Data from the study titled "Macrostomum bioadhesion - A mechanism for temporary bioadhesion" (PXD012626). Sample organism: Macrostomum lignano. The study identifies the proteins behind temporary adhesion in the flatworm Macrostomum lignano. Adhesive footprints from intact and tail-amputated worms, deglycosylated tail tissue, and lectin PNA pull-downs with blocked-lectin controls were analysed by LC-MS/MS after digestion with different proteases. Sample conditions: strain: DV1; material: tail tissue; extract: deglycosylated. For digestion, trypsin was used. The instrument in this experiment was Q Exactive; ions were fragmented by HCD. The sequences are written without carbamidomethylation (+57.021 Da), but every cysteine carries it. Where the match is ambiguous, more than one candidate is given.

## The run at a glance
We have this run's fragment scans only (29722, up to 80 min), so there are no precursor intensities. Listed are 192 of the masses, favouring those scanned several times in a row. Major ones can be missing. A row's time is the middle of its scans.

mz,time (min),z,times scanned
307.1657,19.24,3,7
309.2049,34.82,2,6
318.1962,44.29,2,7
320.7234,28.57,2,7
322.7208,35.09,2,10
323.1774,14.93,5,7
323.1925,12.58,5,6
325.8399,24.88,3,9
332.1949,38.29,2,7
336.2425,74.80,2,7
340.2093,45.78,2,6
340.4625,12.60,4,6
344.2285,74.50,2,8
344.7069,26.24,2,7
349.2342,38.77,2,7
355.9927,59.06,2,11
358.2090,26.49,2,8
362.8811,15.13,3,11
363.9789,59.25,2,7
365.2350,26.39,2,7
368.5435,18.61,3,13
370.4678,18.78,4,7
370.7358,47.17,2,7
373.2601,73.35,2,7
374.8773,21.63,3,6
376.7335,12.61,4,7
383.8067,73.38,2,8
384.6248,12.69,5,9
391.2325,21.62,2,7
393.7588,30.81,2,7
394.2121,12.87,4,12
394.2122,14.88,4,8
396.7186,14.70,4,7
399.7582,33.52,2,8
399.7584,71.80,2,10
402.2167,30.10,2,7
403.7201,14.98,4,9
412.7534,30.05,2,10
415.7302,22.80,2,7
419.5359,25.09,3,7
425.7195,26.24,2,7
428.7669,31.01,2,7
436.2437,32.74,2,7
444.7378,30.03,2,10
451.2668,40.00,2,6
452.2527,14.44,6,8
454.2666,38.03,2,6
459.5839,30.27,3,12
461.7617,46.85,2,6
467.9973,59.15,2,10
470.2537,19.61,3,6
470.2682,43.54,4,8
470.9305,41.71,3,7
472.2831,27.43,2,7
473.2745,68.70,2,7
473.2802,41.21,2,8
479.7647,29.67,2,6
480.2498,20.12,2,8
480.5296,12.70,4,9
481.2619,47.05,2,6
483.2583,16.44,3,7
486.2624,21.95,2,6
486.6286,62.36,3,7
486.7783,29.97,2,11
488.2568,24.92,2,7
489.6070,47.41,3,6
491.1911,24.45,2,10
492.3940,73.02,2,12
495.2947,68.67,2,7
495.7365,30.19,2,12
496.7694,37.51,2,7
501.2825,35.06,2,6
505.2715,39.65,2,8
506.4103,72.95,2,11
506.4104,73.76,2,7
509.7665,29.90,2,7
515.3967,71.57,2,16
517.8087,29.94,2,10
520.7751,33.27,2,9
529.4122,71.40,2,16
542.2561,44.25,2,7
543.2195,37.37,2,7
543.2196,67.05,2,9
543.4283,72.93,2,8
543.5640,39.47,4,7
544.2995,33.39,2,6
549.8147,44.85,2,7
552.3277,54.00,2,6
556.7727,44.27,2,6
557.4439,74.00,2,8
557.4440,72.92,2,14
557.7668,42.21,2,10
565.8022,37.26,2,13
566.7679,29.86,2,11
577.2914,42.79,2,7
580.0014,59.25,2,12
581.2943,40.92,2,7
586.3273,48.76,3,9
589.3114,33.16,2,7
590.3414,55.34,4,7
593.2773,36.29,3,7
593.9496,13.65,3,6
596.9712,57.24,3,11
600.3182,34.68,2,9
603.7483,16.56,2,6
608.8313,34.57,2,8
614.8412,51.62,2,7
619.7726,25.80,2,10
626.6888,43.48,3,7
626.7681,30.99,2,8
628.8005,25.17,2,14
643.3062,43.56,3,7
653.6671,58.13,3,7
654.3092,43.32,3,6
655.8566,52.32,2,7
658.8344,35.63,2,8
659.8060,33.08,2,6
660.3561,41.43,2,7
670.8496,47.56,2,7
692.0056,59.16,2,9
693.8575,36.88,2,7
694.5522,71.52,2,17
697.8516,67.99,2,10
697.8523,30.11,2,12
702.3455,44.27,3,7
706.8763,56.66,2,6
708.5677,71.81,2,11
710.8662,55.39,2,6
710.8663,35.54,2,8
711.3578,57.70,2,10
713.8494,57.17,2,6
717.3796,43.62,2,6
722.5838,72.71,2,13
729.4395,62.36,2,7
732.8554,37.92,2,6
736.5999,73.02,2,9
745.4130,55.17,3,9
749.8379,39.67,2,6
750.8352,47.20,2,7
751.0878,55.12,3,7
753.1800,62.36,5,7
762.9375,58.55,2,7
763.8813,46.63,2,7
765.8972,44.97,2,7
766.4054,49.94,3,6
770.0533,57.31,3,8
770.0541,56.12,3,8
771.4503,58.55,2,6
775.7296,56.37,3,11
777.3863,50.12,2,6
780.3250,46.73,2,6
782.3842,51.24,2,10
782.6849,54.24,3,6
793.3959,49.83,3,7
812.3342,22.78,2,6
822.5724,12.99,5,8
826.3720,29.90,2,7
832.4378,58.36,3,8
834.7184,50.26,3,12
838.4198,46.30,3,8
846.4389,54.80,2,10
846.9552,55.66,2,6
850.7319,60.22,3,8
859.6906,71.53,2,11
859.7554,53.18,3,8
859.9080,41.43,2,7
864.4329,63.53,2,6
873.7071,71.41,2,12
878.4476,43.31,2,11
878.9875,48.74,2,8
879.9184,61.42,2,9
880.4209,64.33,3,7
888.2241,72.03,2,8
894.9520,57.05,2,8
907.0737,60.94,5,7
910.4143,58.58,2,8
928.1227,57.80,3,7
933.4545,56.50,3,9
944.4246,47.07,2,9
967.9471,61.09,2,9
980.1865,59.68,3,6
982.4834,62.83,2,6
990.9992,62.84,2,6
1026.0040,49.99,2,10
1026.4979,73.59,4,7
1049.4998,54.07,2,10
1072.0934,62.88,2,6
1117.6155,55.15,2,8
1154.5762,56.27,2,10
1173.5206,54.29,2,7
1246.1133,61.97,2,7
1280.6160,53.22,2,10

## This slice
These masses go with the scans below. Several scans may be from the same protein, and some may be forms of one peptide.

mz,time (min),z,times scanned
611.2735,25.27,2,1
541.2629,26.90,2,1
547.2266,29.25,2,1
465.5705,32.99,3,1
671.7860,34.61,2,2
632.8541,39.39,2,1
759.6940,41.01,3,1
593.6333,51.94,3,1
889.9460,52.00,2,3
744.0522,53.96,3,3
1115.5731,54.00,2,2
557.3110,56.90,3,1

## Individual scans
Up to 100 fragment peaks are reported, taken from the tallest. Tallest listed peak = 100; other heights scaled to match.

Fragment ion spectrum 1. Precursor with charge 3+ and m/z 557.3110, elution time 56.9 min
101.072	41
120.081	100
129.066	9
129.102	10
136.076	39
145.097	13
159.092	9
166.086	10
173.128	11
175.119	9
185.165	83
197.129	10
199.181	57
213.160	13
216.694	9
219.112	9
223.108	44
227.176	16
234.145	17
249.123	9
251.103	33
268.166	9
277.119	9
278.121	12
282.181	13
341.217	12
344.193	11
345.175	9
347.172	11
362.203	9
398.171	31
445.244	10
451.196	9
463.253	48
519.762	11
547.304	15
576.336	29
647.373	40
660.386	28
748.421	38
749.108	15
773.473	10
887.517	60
Proposed peptide: VISYFAQLTALTQSK [confident, 99%]
Explained peaks: y2 234.145, y3 362.203, y5 576.336, y6 647.373, y7 748.421, b2 213.160, b4 463.253, y1-H2O 129.102, y3-H2O 344.193, y3-NH3 345.175, b3-H2O 282.181, b4-H2O 445.244, a2 185.165, int FA 219.112, int SY-CO 223.108, int SY 251.103, int FAQ 347.172, int SYF 398.171, imm Q 101.072, imm F 120.081, imm Y 136.076

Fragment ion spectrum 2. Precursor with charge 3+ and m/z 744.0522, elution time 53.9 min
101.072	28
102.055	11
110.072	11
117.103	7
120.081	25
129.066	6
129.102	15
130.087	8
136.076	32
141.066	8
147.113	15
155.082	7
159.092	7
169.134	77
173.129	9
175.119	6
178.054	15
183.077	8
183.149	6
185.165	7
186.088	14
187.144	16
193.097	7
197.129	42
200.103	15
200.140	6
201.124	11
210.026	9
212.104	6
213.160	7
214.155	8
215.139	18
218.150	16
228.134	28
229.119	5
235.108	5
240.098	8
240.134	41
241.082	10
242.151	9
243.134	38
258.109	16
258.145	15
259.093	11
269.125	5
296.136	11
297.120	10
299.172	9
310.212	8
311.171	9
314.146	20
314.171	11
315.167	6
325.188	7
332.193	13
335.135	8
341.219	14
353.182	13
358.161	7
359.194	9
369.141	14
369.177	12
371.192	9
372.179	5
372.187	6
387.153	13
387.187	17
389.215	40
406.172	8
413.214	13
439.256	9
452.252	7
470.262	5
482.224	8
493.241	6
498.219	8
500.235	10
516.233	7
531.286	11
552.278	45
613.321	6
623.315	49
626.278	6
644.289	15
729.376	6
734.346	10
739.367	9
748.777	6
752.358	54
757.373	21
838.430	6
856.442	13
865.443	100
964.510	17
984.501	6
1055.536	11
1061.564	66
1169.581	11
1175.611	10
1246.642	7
Proposed peptide: GSLEEQIVQANPVLEAYGNAK [confident, 99%]
Explained peaks: y1 147.113, y2 218.150, y3 332.193, y4 389.215, y5 552.278, y6 623.315, y7 752.358, y8 865.443, y9 964.510, y10 1061.564, y10 2+ 531.286, y11 1175.611, y12 1246.642, b3 258.145, b4 387.187, b5 516.233, b6 644.289, b7 757.373, b8 856.442, b9 984.501, b10 1055.536, b11 1169.581, y1-H2O 129.102, y1-NH3 130.087, y2-H2O 200.140, y2-NH3 201.124, y3-NH3 315.167, y4-NH3 372.187, y7-H2O 734.346, b3-H2O 240.134, b4-H2O 369.177, b5-H2O 498.219, b6-H2O 626.278, b7-H2O 739.367, b8-H2O 838.430, a4 359.194, a7 729.376, int PV-CO 169.134, int IV-CO 185.165, int AN 186.088, int PV 197.129, int QA 200.103, int NP 212.104, int IV 213.160, int QI-CO 214.155, int LE-CO 215.139, int VQ 228.134, int AY 235.108, int EQ-H2O 240.098, int EE-H2O 241.082, int QI 242.151, int LE 243.134, int EQ 258.109, int EE 259.093, int VQA 299.172, int PVL 310.212, int NPV 311.171, int QAN 314.146, int LEA 314.171, int YGN 335.135, int QIV 341.219, int EQI-H2O 353.182, int EEQ-H2O 369.141, int EQI 371.192, int LEE 372.179, int EEQ 387.153, int AYGN 406.172, int VQAN 413.214, int PVLE 439.256, int EQIV 470.262, int LEEQ 500.235, imm Q 101.072, imm E 102.055, imm Y 136.076

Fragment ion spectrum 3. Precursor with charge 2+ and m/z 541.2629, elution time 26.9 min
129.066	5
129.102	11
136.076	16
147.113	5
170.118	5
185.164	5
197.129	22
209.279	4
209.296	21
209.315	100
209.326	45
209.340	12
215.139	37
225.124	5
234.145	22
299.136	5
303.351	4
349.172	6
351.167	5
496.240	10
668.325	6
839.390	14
Proposed peptide: EIGNATFDSK [confident, 99%]
Explained peaks: y1 147.113, y2 234.145, y3 349.172, y4 496.240, y6 668.325, y8 839.390, y1-H2O 129.102, b2-H2O 225.124, a2 215.139

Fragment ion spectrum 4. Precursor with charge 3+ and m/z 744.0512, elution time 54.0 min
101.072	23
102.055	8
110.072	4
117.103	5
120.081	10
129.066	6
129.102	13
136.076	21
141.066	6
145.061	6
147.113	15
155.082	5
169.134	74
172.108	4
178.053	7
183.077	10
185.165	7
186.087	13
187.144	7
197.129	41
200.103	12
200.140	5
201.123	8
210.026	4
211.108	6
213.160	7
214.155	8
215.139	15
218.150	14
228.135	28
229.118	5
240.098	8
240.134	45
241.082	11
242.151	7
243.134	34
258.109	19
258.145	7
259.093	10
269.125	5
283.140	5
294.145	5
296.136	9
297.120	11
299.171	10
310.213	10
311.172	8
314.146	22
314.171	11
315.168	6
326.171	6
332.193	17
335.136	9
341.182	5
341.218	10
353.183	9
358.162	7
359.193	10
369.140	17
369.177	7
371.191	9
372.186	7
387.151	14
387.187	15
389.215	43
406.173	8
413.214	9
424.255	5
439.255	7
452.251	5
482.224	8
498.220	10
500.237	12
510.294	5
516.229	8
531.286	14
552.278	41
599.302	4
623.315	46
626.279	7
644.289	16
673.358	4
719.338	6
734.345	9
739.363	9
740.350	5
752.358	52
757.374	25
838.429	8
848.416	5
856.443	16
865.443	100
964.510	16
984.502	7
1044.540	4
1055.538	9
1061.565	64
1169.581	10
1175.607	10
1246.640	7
The same precursor as scan 2 and at about the same time. Shared peaks include that scan's y6, y7, y8, y9, y10, y10 2+, y11 and y12.
Proposed peptide: GSLEEQIVQANPVLEAYGNAK [confident, 99%]
Explained peaks: y1 147.113, y2 218.150, y3 332.193, y4 389.215, y5 552.278, y6 623.315, y7 752.358, y8 865.443, y9 964.510, y10 1061.565, y10 2+ 531.286, y11 1175.607, y12 1246.640, b2 145.061, b3 258.145, b4 387.187, b5 516.229, b6 644.289, b7 757.374, b8 856.443, b9 984.502, b10 1055.538, b11 1169.581, y1-H2O 129.102, y2-H2O 200.140, y2-NH3 201.123, y3-NH3 315.168, y4-NH3 372.186, y7-H2O 734.345, y8-NH3 848.416, y10-NH3 1044.540, b3-H2O 240.134, b4-H2O 369.177, b5-H2O 498.220, b6-H2O 626.279, b7-H2O 739.363, b7-NH3 740.350, b8-H2O 838.429, a4 359.193, int PV-CO 169.134, int QA-CO 172.108, int IV-CO 185.165, int AN 186.087, int PV 197.129, int QA 200.103, int IV 213.160, int QI-CO 214.155, int LE-CO 215.139, int VQ 228.135, int EQ-H2O 240.098, int EE-H2O 241.082, int QI 242.151, int LE 243.134, int EQ 258.109, int EE 259.093, int ANP 283.140, int VQA 299.171, int PVL 310.213, int NPV 311.172, int QAN 314.146, int LEA 314.171, int YGN 335.136, int QIV 341.218, int EQI-H2O 353.183, int EEQ-H2O 369.140, int EQI 371.191, int EEQ 387.151, int AYGN 406.173, int VQAN 413.214, int NPVL 424.255, int PVLE 439.255, int LEEQ 500.237, int PVLEA 510.294, int PVLEAY 673.358, imm Q 101.072, imm E 102.055, imm Y 136.076

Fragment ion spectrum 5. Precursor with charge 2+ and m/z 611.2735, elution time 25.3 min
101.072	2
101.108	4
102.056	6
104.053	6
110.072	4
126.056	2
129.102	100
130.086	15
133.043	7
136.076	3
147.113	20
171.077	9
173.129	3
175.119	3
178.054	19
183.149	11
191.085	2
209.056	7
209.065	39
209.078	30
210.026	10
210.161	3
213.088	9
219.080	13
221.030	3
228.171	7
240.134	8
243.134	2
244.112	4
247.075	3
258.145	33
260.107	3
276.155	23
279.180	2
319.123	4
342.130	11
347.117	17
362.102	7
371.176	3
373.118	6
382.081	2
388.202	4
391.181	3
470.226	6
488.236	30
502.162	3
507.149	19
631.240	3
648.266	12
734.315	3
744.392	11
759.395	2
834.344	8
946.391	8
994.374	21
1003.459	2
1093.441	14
Proposed peptide: KVCWCPDEK [confident, 99%]
Explained peaks: y1 147.113, y2 276.155, y3 391.181, y4 488.236, y5 648.266, y6 834.344, y7 994.374, y8 1093.441, b2 228.171, b3 388.202, b5 734.315, b7 946.391, y1-H2O 129.102, y1-NH3 130.086, y2-H2O 258.145, y4-H2O 470.226, y5-NH3 631.240, b2-H2O 210.161, b3-NH3 371.176, a1 101.108, int PDE 342.130, int CPD 373.118, int CPDE 502.162, int CWC 507.149, imm E 102.056, imm C(cam) 133.043

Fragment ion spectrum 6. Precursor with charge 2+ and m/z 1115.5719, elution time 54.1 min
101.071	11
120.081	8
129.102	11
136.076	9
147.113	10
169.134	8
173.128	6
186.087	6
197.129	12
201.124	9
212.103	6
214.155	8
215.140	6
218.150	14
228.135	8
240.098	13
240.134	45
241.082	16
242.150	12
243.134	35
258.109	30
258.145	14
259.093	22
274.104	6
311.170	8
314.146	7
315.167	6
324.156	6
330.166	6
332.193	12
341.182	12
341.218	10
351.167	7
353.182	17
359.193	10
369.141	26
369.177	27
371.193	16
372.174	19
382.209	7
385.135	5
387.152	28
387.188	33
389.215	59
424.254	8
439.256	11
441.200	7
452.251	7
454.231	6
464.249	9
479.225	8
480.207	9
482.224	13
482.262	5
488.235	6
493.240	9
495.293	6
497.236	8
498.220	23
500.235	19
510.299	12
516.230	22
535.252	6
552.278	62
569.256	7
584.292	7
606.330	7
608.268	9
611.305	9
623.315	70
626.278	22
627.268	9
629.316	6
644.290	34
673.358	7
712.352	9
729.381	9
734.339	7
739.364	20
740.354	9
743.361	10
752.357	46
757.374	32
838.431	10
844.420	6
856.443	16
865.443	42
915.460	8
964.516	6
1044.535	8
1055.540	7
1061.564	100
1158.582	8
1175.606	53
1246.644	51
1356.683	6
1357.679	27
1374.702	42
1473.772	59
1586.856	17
Same neutral mass as scan 4, in a different charge state and at about the same time. Shared peaks include scan 4's y5, y6, y7, y8, y9, y10, y11 and y12.
Proposed peptide: GSLEEQIVQANPVLEAYGNAK [confident, 99%]
Explained peaks: y1 147.113, y2 218.150, y3 332.193, y4 389.215, y5 552.278, y6 623.315, y7 752.357, y8 865.443, y9 964.516, y10 1061.564, y11 1175.606, y12 1246.644, y13 1374.702, y14 1473.772, y15 1586.856, b3 258.145, b4 387.188, b5 516.230, b6 644.290, b7 757.374, b8 856.443, b10 1055.540, y1-H2O 129.102, y2-NH3 201.124, y3-NH3 315.167, y5-NH3 535.252, y10-NH3 1044.535, y11-NH3 1158.582, y13-H2O 1356.683, y13-NH3 1357.679, b3-H2O 240.134, b4-H2O 369.177, b5-H2O 498.220, b6-H2O 626.278, b6-NH3 627.268, b7-H2O 739.364, b7-NH3 740.354, b8-H2O 838.431, a4 359.193, a5 488.235, a7 729.381, int PV-CO 169.134, int AN 186.087, int PV 197.129, int NP 212.103, int QI-CO 214.155, int LE-CO 215.140, int VQ 228.135, int EQ-H2O 240.098, int EE-H2O 241.082, int QI 242.150, int LE 243.134, int EQ 258.109, int EE 259.093, int NPV 311.170, int QAN 314.146, int SLE 330.166, int QIV 341.218, int EQI-H2O 353.182, int EEQ-H2O 369.141, int EQI 371.193, int LEE 372.174, int ANPV 382.209, int EEQ 387.152, int NPVL 424.254, int PVLE 439.256, int LEEQ 500.235, int PVLEAY 673.358, imm Q 101.071, imm Y 136.076

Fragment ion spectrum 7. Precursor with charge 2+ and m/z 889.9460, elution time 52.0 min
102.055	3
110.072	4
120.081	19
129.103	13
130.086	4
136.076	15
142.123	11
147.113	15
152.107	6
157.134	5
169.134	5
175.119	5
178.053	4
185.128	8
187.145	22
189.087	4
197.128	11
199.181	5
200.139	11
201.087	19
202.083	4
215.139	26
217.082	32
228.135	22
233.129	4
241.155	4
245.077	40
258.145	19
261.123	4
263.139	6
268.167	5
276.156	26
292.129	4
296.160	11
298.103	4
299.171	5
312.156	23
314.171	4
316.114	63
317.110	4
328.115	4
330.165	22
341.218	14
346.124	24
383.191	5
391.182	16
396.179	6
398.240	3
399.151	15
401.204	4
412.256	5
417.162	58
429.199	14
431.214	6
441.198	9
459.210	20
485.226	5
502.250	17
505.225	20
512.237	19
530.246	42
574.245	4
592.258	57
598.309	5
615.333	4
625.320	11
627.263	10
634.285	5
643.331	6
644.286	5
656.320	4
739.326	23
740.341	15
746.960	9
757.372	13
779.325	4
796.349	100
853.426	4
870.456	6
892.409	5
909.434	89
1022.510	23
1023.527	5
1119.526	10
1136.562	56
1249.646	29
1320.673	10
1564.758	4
Proposed peptide: LTDEAINILGFSNDEK [confident, 99%]
Explained peaks: y1 147.113, y2 276.156, y3 391.182, y4 505.225, y5 592.258, y6 739.326, y7 796.349, y8 909.434, y9 1022.510, y10 1136.562, y11 1249.646, y11 2+ 625.320, y12 1320.673, y14 1564.758, b2 215.139, b3 330.165, b4 459.210, b5 530.246, b6 643.331, b7 757.372, b8 870.456, y1-H2O 129.103, y1-NH3 130.086, y2-H2O 258.145, y5-H2O 574.245, y7-NH3 779.325, y8-NH3 892.409, y10-NH3 1119.526, b2-H2O 197.128, b3-H2O 312.156, b4-H2O 441.198, b5-H2O 512.237, b7-NH3 740.341, b8-NH3 853.426, b10-NH3 1023.527, a2 187.145, a4 431.214, a5 502.250, a6 615.333, int AI-CO 157.134, int AI 185.128, int TD-CO 189.087, int IN-CO 200.139, int EA 201.087, int SN 202.083, int TD 217.082, int IN 228.135, int DE 245.077, int GFS 292.129, int EAI-H2O 296.160, int DEA-H2O 298.103, int AIN 299.171, int EAI 314.171, int DEA 316.114, int SND 317.110, int TDE-H2O 328.115, int INI 341.218, int TDE 346.124, int NILG 398.240, int AINI 412.256, int TDEA 417.162, int DEAI 429.199, imm E 102.055, imm F 120.081

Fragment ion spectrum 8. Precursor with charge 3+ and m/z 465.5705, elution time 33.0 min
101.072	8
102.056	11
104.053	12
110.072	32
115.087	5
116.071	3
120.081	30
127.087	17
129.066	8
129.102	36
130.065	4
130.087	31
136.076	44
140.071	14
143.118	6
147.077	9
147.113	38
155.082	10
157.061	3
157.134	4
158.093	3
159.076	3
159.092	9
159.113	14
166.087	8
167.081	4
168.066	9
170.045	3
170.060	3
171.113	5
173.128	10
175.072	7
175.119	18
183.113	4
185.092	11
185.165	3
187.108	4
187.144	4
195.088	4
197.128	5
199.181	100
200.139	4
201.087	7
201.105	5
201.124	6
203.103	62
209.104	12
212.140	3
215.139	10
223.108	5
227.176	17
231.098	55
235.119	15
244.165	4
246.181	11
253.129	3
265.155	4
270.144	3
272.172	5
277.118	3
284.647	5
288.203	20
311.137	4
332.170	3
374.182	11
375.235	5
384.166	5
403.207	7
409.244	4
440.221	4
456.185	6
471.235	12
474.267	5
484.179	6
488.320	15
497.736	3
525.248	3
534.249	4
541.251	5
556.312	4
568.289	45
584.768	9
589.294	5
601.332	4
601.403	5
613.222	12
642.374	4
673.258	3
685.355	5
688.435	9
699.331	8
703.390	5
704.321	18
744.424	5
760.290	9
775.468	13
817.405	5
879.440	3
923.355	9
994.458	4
Proposed peptide: LISSDGHEFYVK [confident, 99%]
Explained peaks: y1 147.113, y2 246.181, y3 409.244, y4 556.312, y5 685.355, y7 879.440, y7 2+ 440.221, y8 994.458, y8 2+ 497.736, y9 2+ 541.251, y10 2+ 584.768, b2 227.176, y1-H2O 129.102, y1-NH3 130.087, y4-NH3 2+ 270.144, a2 199.181, imm E 102.056, imm H 110.072, imm F 120.081, imm Y 136.076

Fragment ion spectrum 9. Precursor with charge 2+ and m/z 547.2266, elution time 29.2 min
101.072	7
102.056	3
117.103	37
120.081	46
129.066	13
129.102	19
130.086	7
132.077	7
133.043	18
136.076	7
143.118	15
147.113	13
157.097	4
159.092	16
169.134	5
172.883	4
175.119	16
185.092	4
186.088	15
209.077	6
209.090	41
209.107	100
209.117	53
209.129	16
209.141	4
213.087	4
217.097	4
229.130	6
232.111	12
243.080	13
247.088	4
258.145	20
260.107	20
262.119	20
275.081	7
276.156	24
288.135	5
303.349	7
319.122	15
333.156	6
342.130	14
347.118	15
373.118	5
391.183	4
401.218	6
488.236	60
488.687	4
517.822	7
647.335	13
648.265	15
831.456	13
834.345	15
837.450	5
Compared with scan 5, this peptide measures about 128.09 Da lighter. Shared peaks include that scan's y1, y2, y3, y4, y5 and y6. Shifted by that mass: scan 5's b3 to 260.107 (b2 here).
Proposed peptide: VCWCPDEK [confident, 99%]
Explained peaks: y1 147.113, y2 276.156, y3 391.183, y4 488.236, y5 648.265, y6 834.345, b2 260.107, y1-H2O 129.102, y1-NH3 130.086, y2-H2O 258.145, y7-H2O 2+ 488.687, a2 232.111, int PDE 342.130, int CPD 373.118, imm E 102.056, imm C(cam) 133.043, imm W 159.092

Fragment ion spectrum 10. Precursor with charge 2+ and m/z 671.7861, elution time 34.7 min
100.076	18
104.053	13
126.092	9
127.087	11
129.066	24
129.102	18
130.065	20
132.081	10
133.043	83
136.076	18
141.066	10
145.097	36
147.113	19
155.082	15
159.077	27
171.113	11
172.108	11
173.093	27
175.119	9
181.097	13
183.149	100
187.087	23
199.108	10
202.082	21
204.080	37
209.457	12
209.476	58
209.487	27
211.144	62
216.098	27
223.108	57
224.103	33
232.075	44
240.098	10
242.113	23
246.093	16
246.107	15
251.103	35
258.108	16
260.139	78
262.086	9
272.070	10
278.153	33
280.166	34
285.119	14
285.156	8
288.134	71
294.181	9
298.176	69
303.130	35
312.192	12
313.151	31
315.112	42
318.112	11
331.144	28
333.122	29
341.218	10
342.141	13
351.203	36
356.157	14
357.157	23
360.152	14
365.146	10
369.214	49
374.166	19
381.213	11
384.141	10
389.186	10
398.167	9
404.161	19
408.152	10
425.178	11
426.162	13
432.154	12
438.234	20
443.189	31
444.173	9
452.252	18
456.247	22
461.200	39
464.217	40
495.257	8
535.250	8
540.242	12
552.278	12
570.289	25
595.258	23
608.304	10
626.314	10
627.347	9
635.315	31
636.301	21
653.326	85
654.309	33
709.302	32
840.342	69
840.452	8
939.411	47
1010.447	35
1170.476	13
Proposed peptide: ATCAVMNMGEMK [confident, 99%]
Explained peaks: y1 147.113, y2 278.153, y4 464.217, y5 595.258, y6 709.302, y7 840.342, y8 939.411, y9 1010.447, y10 1170.476, b2 173.093, b3 333.122, b4 404.161, y1-H2O 129.102, y3-H2O 389.186, y8-H2O 2+ 461.200, b2-H2O 155.082, b3-H2O 315.112, a2 145.097, int MGE 318.112, int CAV 331.144, int NMGE 432.154, imm M 104.053, imm C(cam) 133.043

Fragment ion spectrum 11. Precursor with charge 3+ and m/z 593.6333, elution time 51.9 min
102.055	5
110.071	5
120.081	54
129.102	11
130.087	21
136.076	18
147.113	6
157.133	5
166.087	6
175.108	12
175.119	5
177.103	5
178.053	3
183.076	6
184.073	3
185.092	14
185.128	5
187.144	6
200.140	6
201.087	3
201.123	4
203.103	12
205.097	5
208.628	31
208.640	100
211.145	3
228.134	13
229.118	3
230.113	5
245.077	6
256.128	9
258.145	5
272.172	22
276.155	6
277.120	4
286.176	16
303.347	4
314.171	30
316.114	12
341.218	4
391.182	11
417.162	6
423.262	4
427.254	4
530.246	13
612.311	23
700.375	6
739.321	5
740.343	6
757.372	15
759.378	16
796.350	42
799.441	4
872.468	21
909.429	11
The same neutral mass as scan 7, at another charge and at about the same time. The peaks in common include scan 7's b5, b7, y1, y2, y3, y6, y7 and y8.
Proposed peptide: LTDEAINILGFSNDEK [confident, 99%]
Explained peaks: y1 147.113, y2 276.155, y3 391.182, y6 739.321, y7 796.350, y8 909.429, b5 530.246, b7 757.372, y1-H2O 129.102, y1-NH3 130.087, y2-H2O 258.145, b7-NH3 740.343, a2 187.144, int EAI 314.171, int DEA 316.114, int INI 341.218, int TDEA 417.162, imm E 102.055, imm F 120.081

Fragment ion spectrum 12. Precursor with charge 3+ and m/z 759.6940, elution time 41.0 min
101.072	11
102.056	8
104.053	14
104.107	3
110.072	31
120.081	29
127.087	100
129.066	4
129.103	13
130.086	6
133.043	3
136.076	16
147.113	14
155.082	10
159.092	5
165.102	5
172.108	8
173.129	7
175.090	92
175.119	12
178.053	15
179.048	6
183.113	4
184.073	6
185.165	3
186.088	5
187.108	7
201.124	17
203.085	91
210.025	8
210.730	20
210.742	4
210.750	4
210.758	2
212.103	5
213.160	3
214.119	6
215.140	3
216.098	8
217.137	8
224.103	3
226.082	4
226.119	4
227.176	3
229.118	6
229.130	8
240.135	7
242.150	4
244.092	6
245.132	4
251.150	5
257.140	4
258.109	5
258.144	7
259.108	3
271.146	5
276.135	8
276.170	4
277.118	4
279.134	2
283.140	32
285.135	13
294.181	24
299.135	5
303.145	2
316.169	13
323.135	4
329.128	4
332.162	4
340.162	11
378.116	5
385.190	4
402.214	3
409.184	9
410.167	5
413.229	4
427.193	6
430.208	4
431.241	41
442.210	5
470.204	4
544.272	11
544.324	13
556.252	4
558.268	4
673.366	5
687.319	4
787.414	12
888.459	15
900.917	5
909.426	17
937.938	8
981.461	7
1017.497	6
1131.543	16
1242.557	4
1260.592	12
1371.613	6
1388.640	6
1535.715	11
Proposed peptide: AMLSGPGQFQENETNEIHFK [confident, 99%]
Explained peaks: y1 147.113, y2 294.181, y3 431.241, y4 544.324, y5 673.366, y6 787.414, y7 888.459, y9 1131.543, y11 1388.640, y12 1535.715, y15 2+ 909.426, y16 2+ 937.938, y17 2+ 981.461, b2 203.085, b3 316.169, y1-H2O 129.103, y1-NH3 130.086, y2-H2O 276.170, y3-H2O 413.229, y15-NH3 2+ 900.917, b4-H2O 385.190, b5-H2O 442.210, b12-H2O 1242.557, b13-H2O 1371.613, a2 175.090, int GP-CO 127.087, int GP 155.082, int LS-CO 173.129, int LS-H2O 183.113, int GQ 186.088, int LS 201.124, int GPG 212.103, int TN 216.098, int ML-CO 217.137, int EN-H2O 226.082, int LSG-H2O 240.135, int EN 244.092, int ML 245.132, int IH 251.150, int HF-CO 257.140, int QE 258.109, int LSG 258.144, int QF 276.135, int PGQ 283.140, int HF 285.135, int SGPG 299.135, int MLS 332.162, int GPGQ 340.162, int PGQF 430.208, int PGQFQ 558.268, imm Q 101.072, imm E 102.056, imm M 104.053, imm H 110.072, imm F 120.081

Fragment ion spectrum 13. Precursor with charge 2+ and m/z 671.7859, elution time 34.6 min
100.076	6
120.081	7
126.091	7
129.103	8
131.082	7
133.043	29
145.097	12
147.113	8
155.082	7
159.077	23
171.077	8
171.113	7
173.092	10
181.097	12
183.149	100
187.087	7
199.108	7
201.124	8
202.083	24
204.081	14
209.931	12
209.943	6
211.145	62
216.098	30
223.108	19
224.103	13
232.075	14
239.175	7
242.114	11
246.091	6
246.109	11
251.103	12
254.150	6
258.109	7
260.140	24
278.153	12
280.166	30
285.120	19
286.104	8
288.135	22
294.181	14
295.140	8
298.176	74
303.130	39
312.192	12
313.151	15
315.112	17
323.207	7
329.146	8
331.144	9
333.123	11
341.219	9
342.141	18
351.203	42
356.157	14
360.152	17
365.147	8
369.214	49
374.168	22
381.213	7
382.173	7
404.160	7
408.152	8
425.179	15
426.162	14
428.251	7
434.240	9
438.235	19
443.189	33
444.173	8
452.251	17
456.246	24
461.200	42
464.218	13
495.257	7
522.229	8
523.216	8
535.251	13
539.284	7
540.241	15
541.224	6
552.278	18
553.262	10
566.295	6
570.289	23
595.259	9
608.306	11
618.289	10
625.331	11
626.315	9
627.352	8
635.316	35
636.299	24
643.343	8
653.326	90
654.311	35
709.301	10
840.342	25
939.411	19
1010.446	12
The same precursor as scan 10 and at about the same time. The peaks in common include that scan's y1, y2, y4, y5, y6, y7, y8 and y9.
Proposed peptide: ATCAVMNMGEMK [probable, 90%]
Explained peaks: y1 147.113, y2 278.153, y4 464.218, y5 595.259, y6 709.301, y7 840.342, y8 939.411, y9 1010.446, b2 173.092, b3 333.123, b4 404.160, y1-H2O 129.103, y8-H2O 2+ 461.200, b2-H2O 155.082, b3-H2O 315.112, a2 145.097, imm C(cam) 133.043

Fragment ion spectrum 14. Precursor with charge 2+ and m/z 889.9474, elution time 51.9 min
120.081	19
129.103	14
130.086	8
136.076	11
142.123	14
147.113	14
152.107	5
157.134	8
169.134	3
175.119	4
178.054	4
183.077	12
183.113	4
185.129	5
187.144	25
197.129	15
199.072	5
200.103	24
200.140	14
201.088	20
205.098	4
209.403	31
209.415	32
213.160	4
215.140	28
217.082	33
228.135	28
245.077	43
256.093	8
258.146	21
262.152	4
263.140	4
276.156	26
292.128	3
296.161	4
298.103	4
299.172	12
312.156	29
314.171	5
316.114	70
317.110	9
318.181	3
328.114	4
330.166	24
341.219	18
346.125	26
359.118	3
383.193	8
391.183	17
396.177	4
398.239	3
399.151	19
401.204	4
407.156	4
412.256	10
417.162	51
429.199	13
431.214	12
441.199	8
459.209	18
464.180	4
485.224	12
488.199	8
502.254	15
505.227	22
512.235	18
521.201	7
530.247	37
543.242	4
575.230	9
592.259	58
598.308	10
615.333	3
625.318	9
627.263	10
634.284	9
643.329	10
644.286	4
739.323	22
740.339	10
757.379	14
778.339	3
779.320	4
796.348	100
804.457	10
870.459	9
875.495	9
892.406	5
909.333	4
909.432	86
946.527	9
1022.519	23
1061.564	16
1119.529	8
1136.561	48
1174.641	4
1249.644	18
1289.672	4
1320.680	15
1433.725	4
The same neutral mass as scan 11, at another charge and at about the same time. Recurring here: that scan's b5, b7, y1, y2, y3, y6, y7 and y8.
Proposed peptide: LTDEAINILGFSNDEK [confident, 99%]
Explained peaks: y1 147.113, y2 276.156, y3 391.183, y4 505.227, y5 592.259, y6 739.323, y7 796.348, y8 909.432, y9 1022.519, y10 1136.561, y11 1249.644, y12 1320.680, b2 215.140, b3 330.166, b4 459.209, b5 530.247, b6 643.329, b7 757.379, b8 870.459, y1-H2O 129.103, y1-NH3 130.086, y2-H2O 258.146, y4-NH3 488.199, y5-NH3 575.230, y7-H2O 778.339, y7-NH3 779.320, y8-NH3 892.406, y10-NH3 1119.529, b2-H2O 197.129, b3-H2O 312.156, b4-H2O 441.199, b5-H2O 512.235, a2 187.144, a4 431.214, a5 502.254, a6 615.333, int AI-CO 157.134, int EA-H2O 183.077, int AI 185.129, int TD-H2O 199.072, int IN-CO 200.140, int EA 201.088, int GF 205.098, int TD 217.082, int IN 228.135, int DE 245.077, int GFS 292.128, int EAI-H2O 296.161, int DEA-H2O 298.103, int AIN 299.172, int EAI 314.171, int DEA 316.114, int SND 317.110, int LGF 318.181, int TDE-H2O 328.114, int INI 341.219, int TDE 346.125, int NDE 359.118, int NILG 398.239, int AINI 412.256, int TDEA 417.162, int DEAI 429.199, int FSND 464.180, imm F 120.081

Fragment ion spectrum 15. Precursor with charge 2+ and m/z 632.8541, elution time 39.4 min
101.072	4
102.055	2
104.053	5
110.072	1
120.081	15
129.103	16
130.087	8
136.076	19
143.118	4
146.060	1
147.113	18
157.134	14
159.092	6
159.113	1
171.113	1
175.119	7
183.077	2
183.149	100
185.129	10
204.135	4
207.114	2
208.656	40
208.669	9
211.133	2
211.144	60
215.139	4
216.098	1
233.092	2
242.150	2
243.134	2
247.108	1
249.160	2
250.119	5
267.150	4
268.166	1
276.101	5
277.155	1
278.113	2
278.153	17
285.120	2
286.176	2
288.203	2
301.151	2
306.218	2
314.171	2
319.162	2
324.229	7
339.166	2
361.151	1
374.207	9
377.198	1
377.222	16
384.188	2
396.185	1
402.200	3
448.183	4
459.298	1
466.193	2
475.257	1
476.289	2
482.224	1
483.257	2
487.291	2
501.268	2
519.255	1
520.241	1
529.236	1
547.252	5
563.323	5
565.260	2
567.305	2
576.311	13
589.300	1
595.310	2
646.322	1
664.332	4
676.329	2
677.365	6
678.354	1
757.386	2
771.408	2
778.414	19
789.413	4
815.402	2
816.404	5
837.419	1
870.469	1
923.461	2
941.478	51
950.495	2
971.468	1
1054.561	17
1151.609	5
Proposed peptide: LPIYTNSVVMK [confident, 99%]
Explained peaks: y1 147.113, y2 278.153, y3 377.222, y4 476.289, y5 563.323, y6 677.365, y7 778.414, y8 941.478, y9 1054.561, y10 1151.609, y10 2+ 576.311, b2 211.144, b3 324.229, b4 487.291, b7 789.413, y1-H2O 129.103, y1-NH3 130.087, y8-H2O 923.461, y10-H2O 2+ 567.305, b3-H2O 306.218, b7-H2O 771.408, b8-H2O 870.469, a2 183.149, a4 459.298, int TN 216.098, int IY-CO 249.160, int SVV-H2O 268.166, int IY 277.155, int SVV 286.176, int NSV 301.151, int PIY 374.207, int TNSV 402.200, int YTNS 466.193, int PIYT 475.257, int PIYTN 589.300, int PIYTNS 676.329, imm M 104.053, imm Y 136.076

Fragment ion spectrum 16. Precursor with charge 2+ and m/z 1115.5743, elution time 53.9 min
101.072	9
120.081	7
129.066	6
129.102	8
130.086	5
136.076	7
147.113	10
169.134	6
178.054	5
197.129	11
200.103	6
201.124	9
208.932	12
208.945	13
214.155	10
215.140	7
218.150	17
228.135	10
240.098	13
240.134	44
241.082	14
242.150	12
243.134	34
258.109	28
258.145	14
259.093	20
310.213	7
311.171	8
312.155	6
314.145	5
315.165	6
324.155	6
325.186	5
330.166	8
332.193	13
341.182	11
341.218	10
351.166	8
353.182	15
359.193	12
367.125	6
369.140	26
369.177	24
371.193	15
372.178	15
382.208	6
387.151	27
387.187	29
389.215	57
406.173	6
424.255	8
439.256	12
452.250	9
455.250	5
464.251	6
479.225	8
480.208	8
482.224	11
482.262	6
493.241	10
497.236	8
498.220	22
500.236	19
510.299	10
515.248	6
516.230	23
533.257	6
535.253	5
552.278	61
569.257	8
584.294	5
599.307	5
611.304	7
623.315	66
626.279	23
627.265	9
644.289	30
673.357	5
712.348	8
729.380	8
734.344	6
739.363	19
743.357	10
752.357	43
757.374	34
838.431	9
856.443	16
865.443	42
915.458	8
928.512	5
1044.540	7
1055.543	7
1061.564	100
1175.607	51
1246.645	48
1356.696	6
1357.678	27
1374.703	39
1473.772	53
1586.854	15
Same neutral mass as scan 2, at another charge and at about the same time. Shared peaks include that scan's y4, y5, y6, y7, y8, y10, y11 and y12.
Proposed peptide: GSLEEQIVQANPVLEAYGNAK [confident, 99%]
Explained peaks: y1 147.113, y2 218.150, y3 332.193, y4 389.215, y5 552.278, y6 623.315, y7 752.357, y8 865.443, y10 1061.564, y11 1175.607, y12 1246.645, y13 1374.703, y14 1473.772, y15 1586.854, b3 258.145, b4 387.187, b5 516.230, b6 644.289, b7 757.374, b8 856.443, b10 1055.543, y1-H2O 129.102, y1-NH3 130.086, y2-NH3 201.124, y3-NH3 315.165, y5-NH3 535.253, y7-H2O 734.344, y10-NH3 1044.540, y13-H2O 1356.696, y13-NH3 1357.678, b3-H2O 240.134, b4-H2O 369.177, b5-H2O 498.220, b6-H2O 626.279, b6-NH3 627.265, b7-H2O 739.363, b8-H2O 838.431, a4 359.193, a7 729.380, int PV-CO 169.134, int PV 197.129, int QA 200.103, int QI-CO 214.155, int LE-CO 215.140, int VQ 228.135, int EQ-H2O 240.098, int EE-H2O 241.082, int QI 242.150, int LE 243.134, int EQ 258.109, int EE 259.093, int PVL 310.213, int NPV 311.171, int SLE-H2O 312.155, int QAN 314.145, int SLE 330.166, int QIV 341.218, int EQI-H2O 353.182, int EEQ-H2O 369.140, int EQI 371.193, int LEE 372.178, int ANPV 382.208, int EEQ 387.151, int AYGN 406.173, int NPVL 424.255, int PVLE 439.256, int LEEQ 500.236, int PVLEAY 673.357, imm Q 101.072, imm Y 136.076

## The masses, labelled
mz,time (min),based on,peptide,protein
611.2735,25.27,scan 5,KVCWCPDEK,Myosin heavy chain (A0A267EE99)
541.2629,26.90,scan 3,EIGNATFDSK,Myosin heavy chain (A0A267EE99)
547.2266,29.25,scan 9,VCWCPDEK,Myosin heavy chain (A0A267EE99)
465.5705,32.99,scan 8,LISSDGHEFYVK,Elongin-C (A0A267FWQ6)
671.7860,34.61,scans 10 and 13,ATCAVMNMGEMK,Myosin heavy chain (A0A267EE99)
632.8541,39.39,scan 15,LPIYTNSVVMK,Myosin heavy chain (A0A267EE99)
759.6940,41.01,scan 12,AMLSGPGQFQENETNEIHFK,Elongin-C (A0A267FWQ6)
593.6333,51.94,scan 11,LTDEAINILGFSNDEK,Myosin heavy chain (A0A267EE99)
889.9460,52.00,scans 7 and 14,LTDEAINILGFSNDEK,Myosin heavy chain (A0A267EE99)
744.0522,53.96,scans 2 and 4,GSLEEQIVQANPVLEAYGNAK,Myosin heavy chain (A0A267EE99)
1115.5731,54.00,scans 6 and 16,GSLEEQIVQANPVLEAYGNAK,Myosin heavy chain (A0A267EE99)
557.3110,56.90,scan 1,VISYFAQLTALTQSK,Myosin heavy chain (A0A267EE99)

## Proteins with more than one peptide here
- Scans 1, 2, 3, 4, 5, 6, 7, 9, 10, 11, 13, 14, 15 and 16: 8 peptides of Myosin heavy chain (BOX15_Mlig030327g1, A0A267EE99). These scans cover residues 24-42, 130-140, 190-204, 215-235, 332-347 and 353-364 of its 1943 residues.
- Scans 8 and 12: 2 peptides of Elongin-C (BOX15_Mlig015119g3, A0A267FWQ6). These scans cover residues 29-40 and 52-71 of its 120 residues.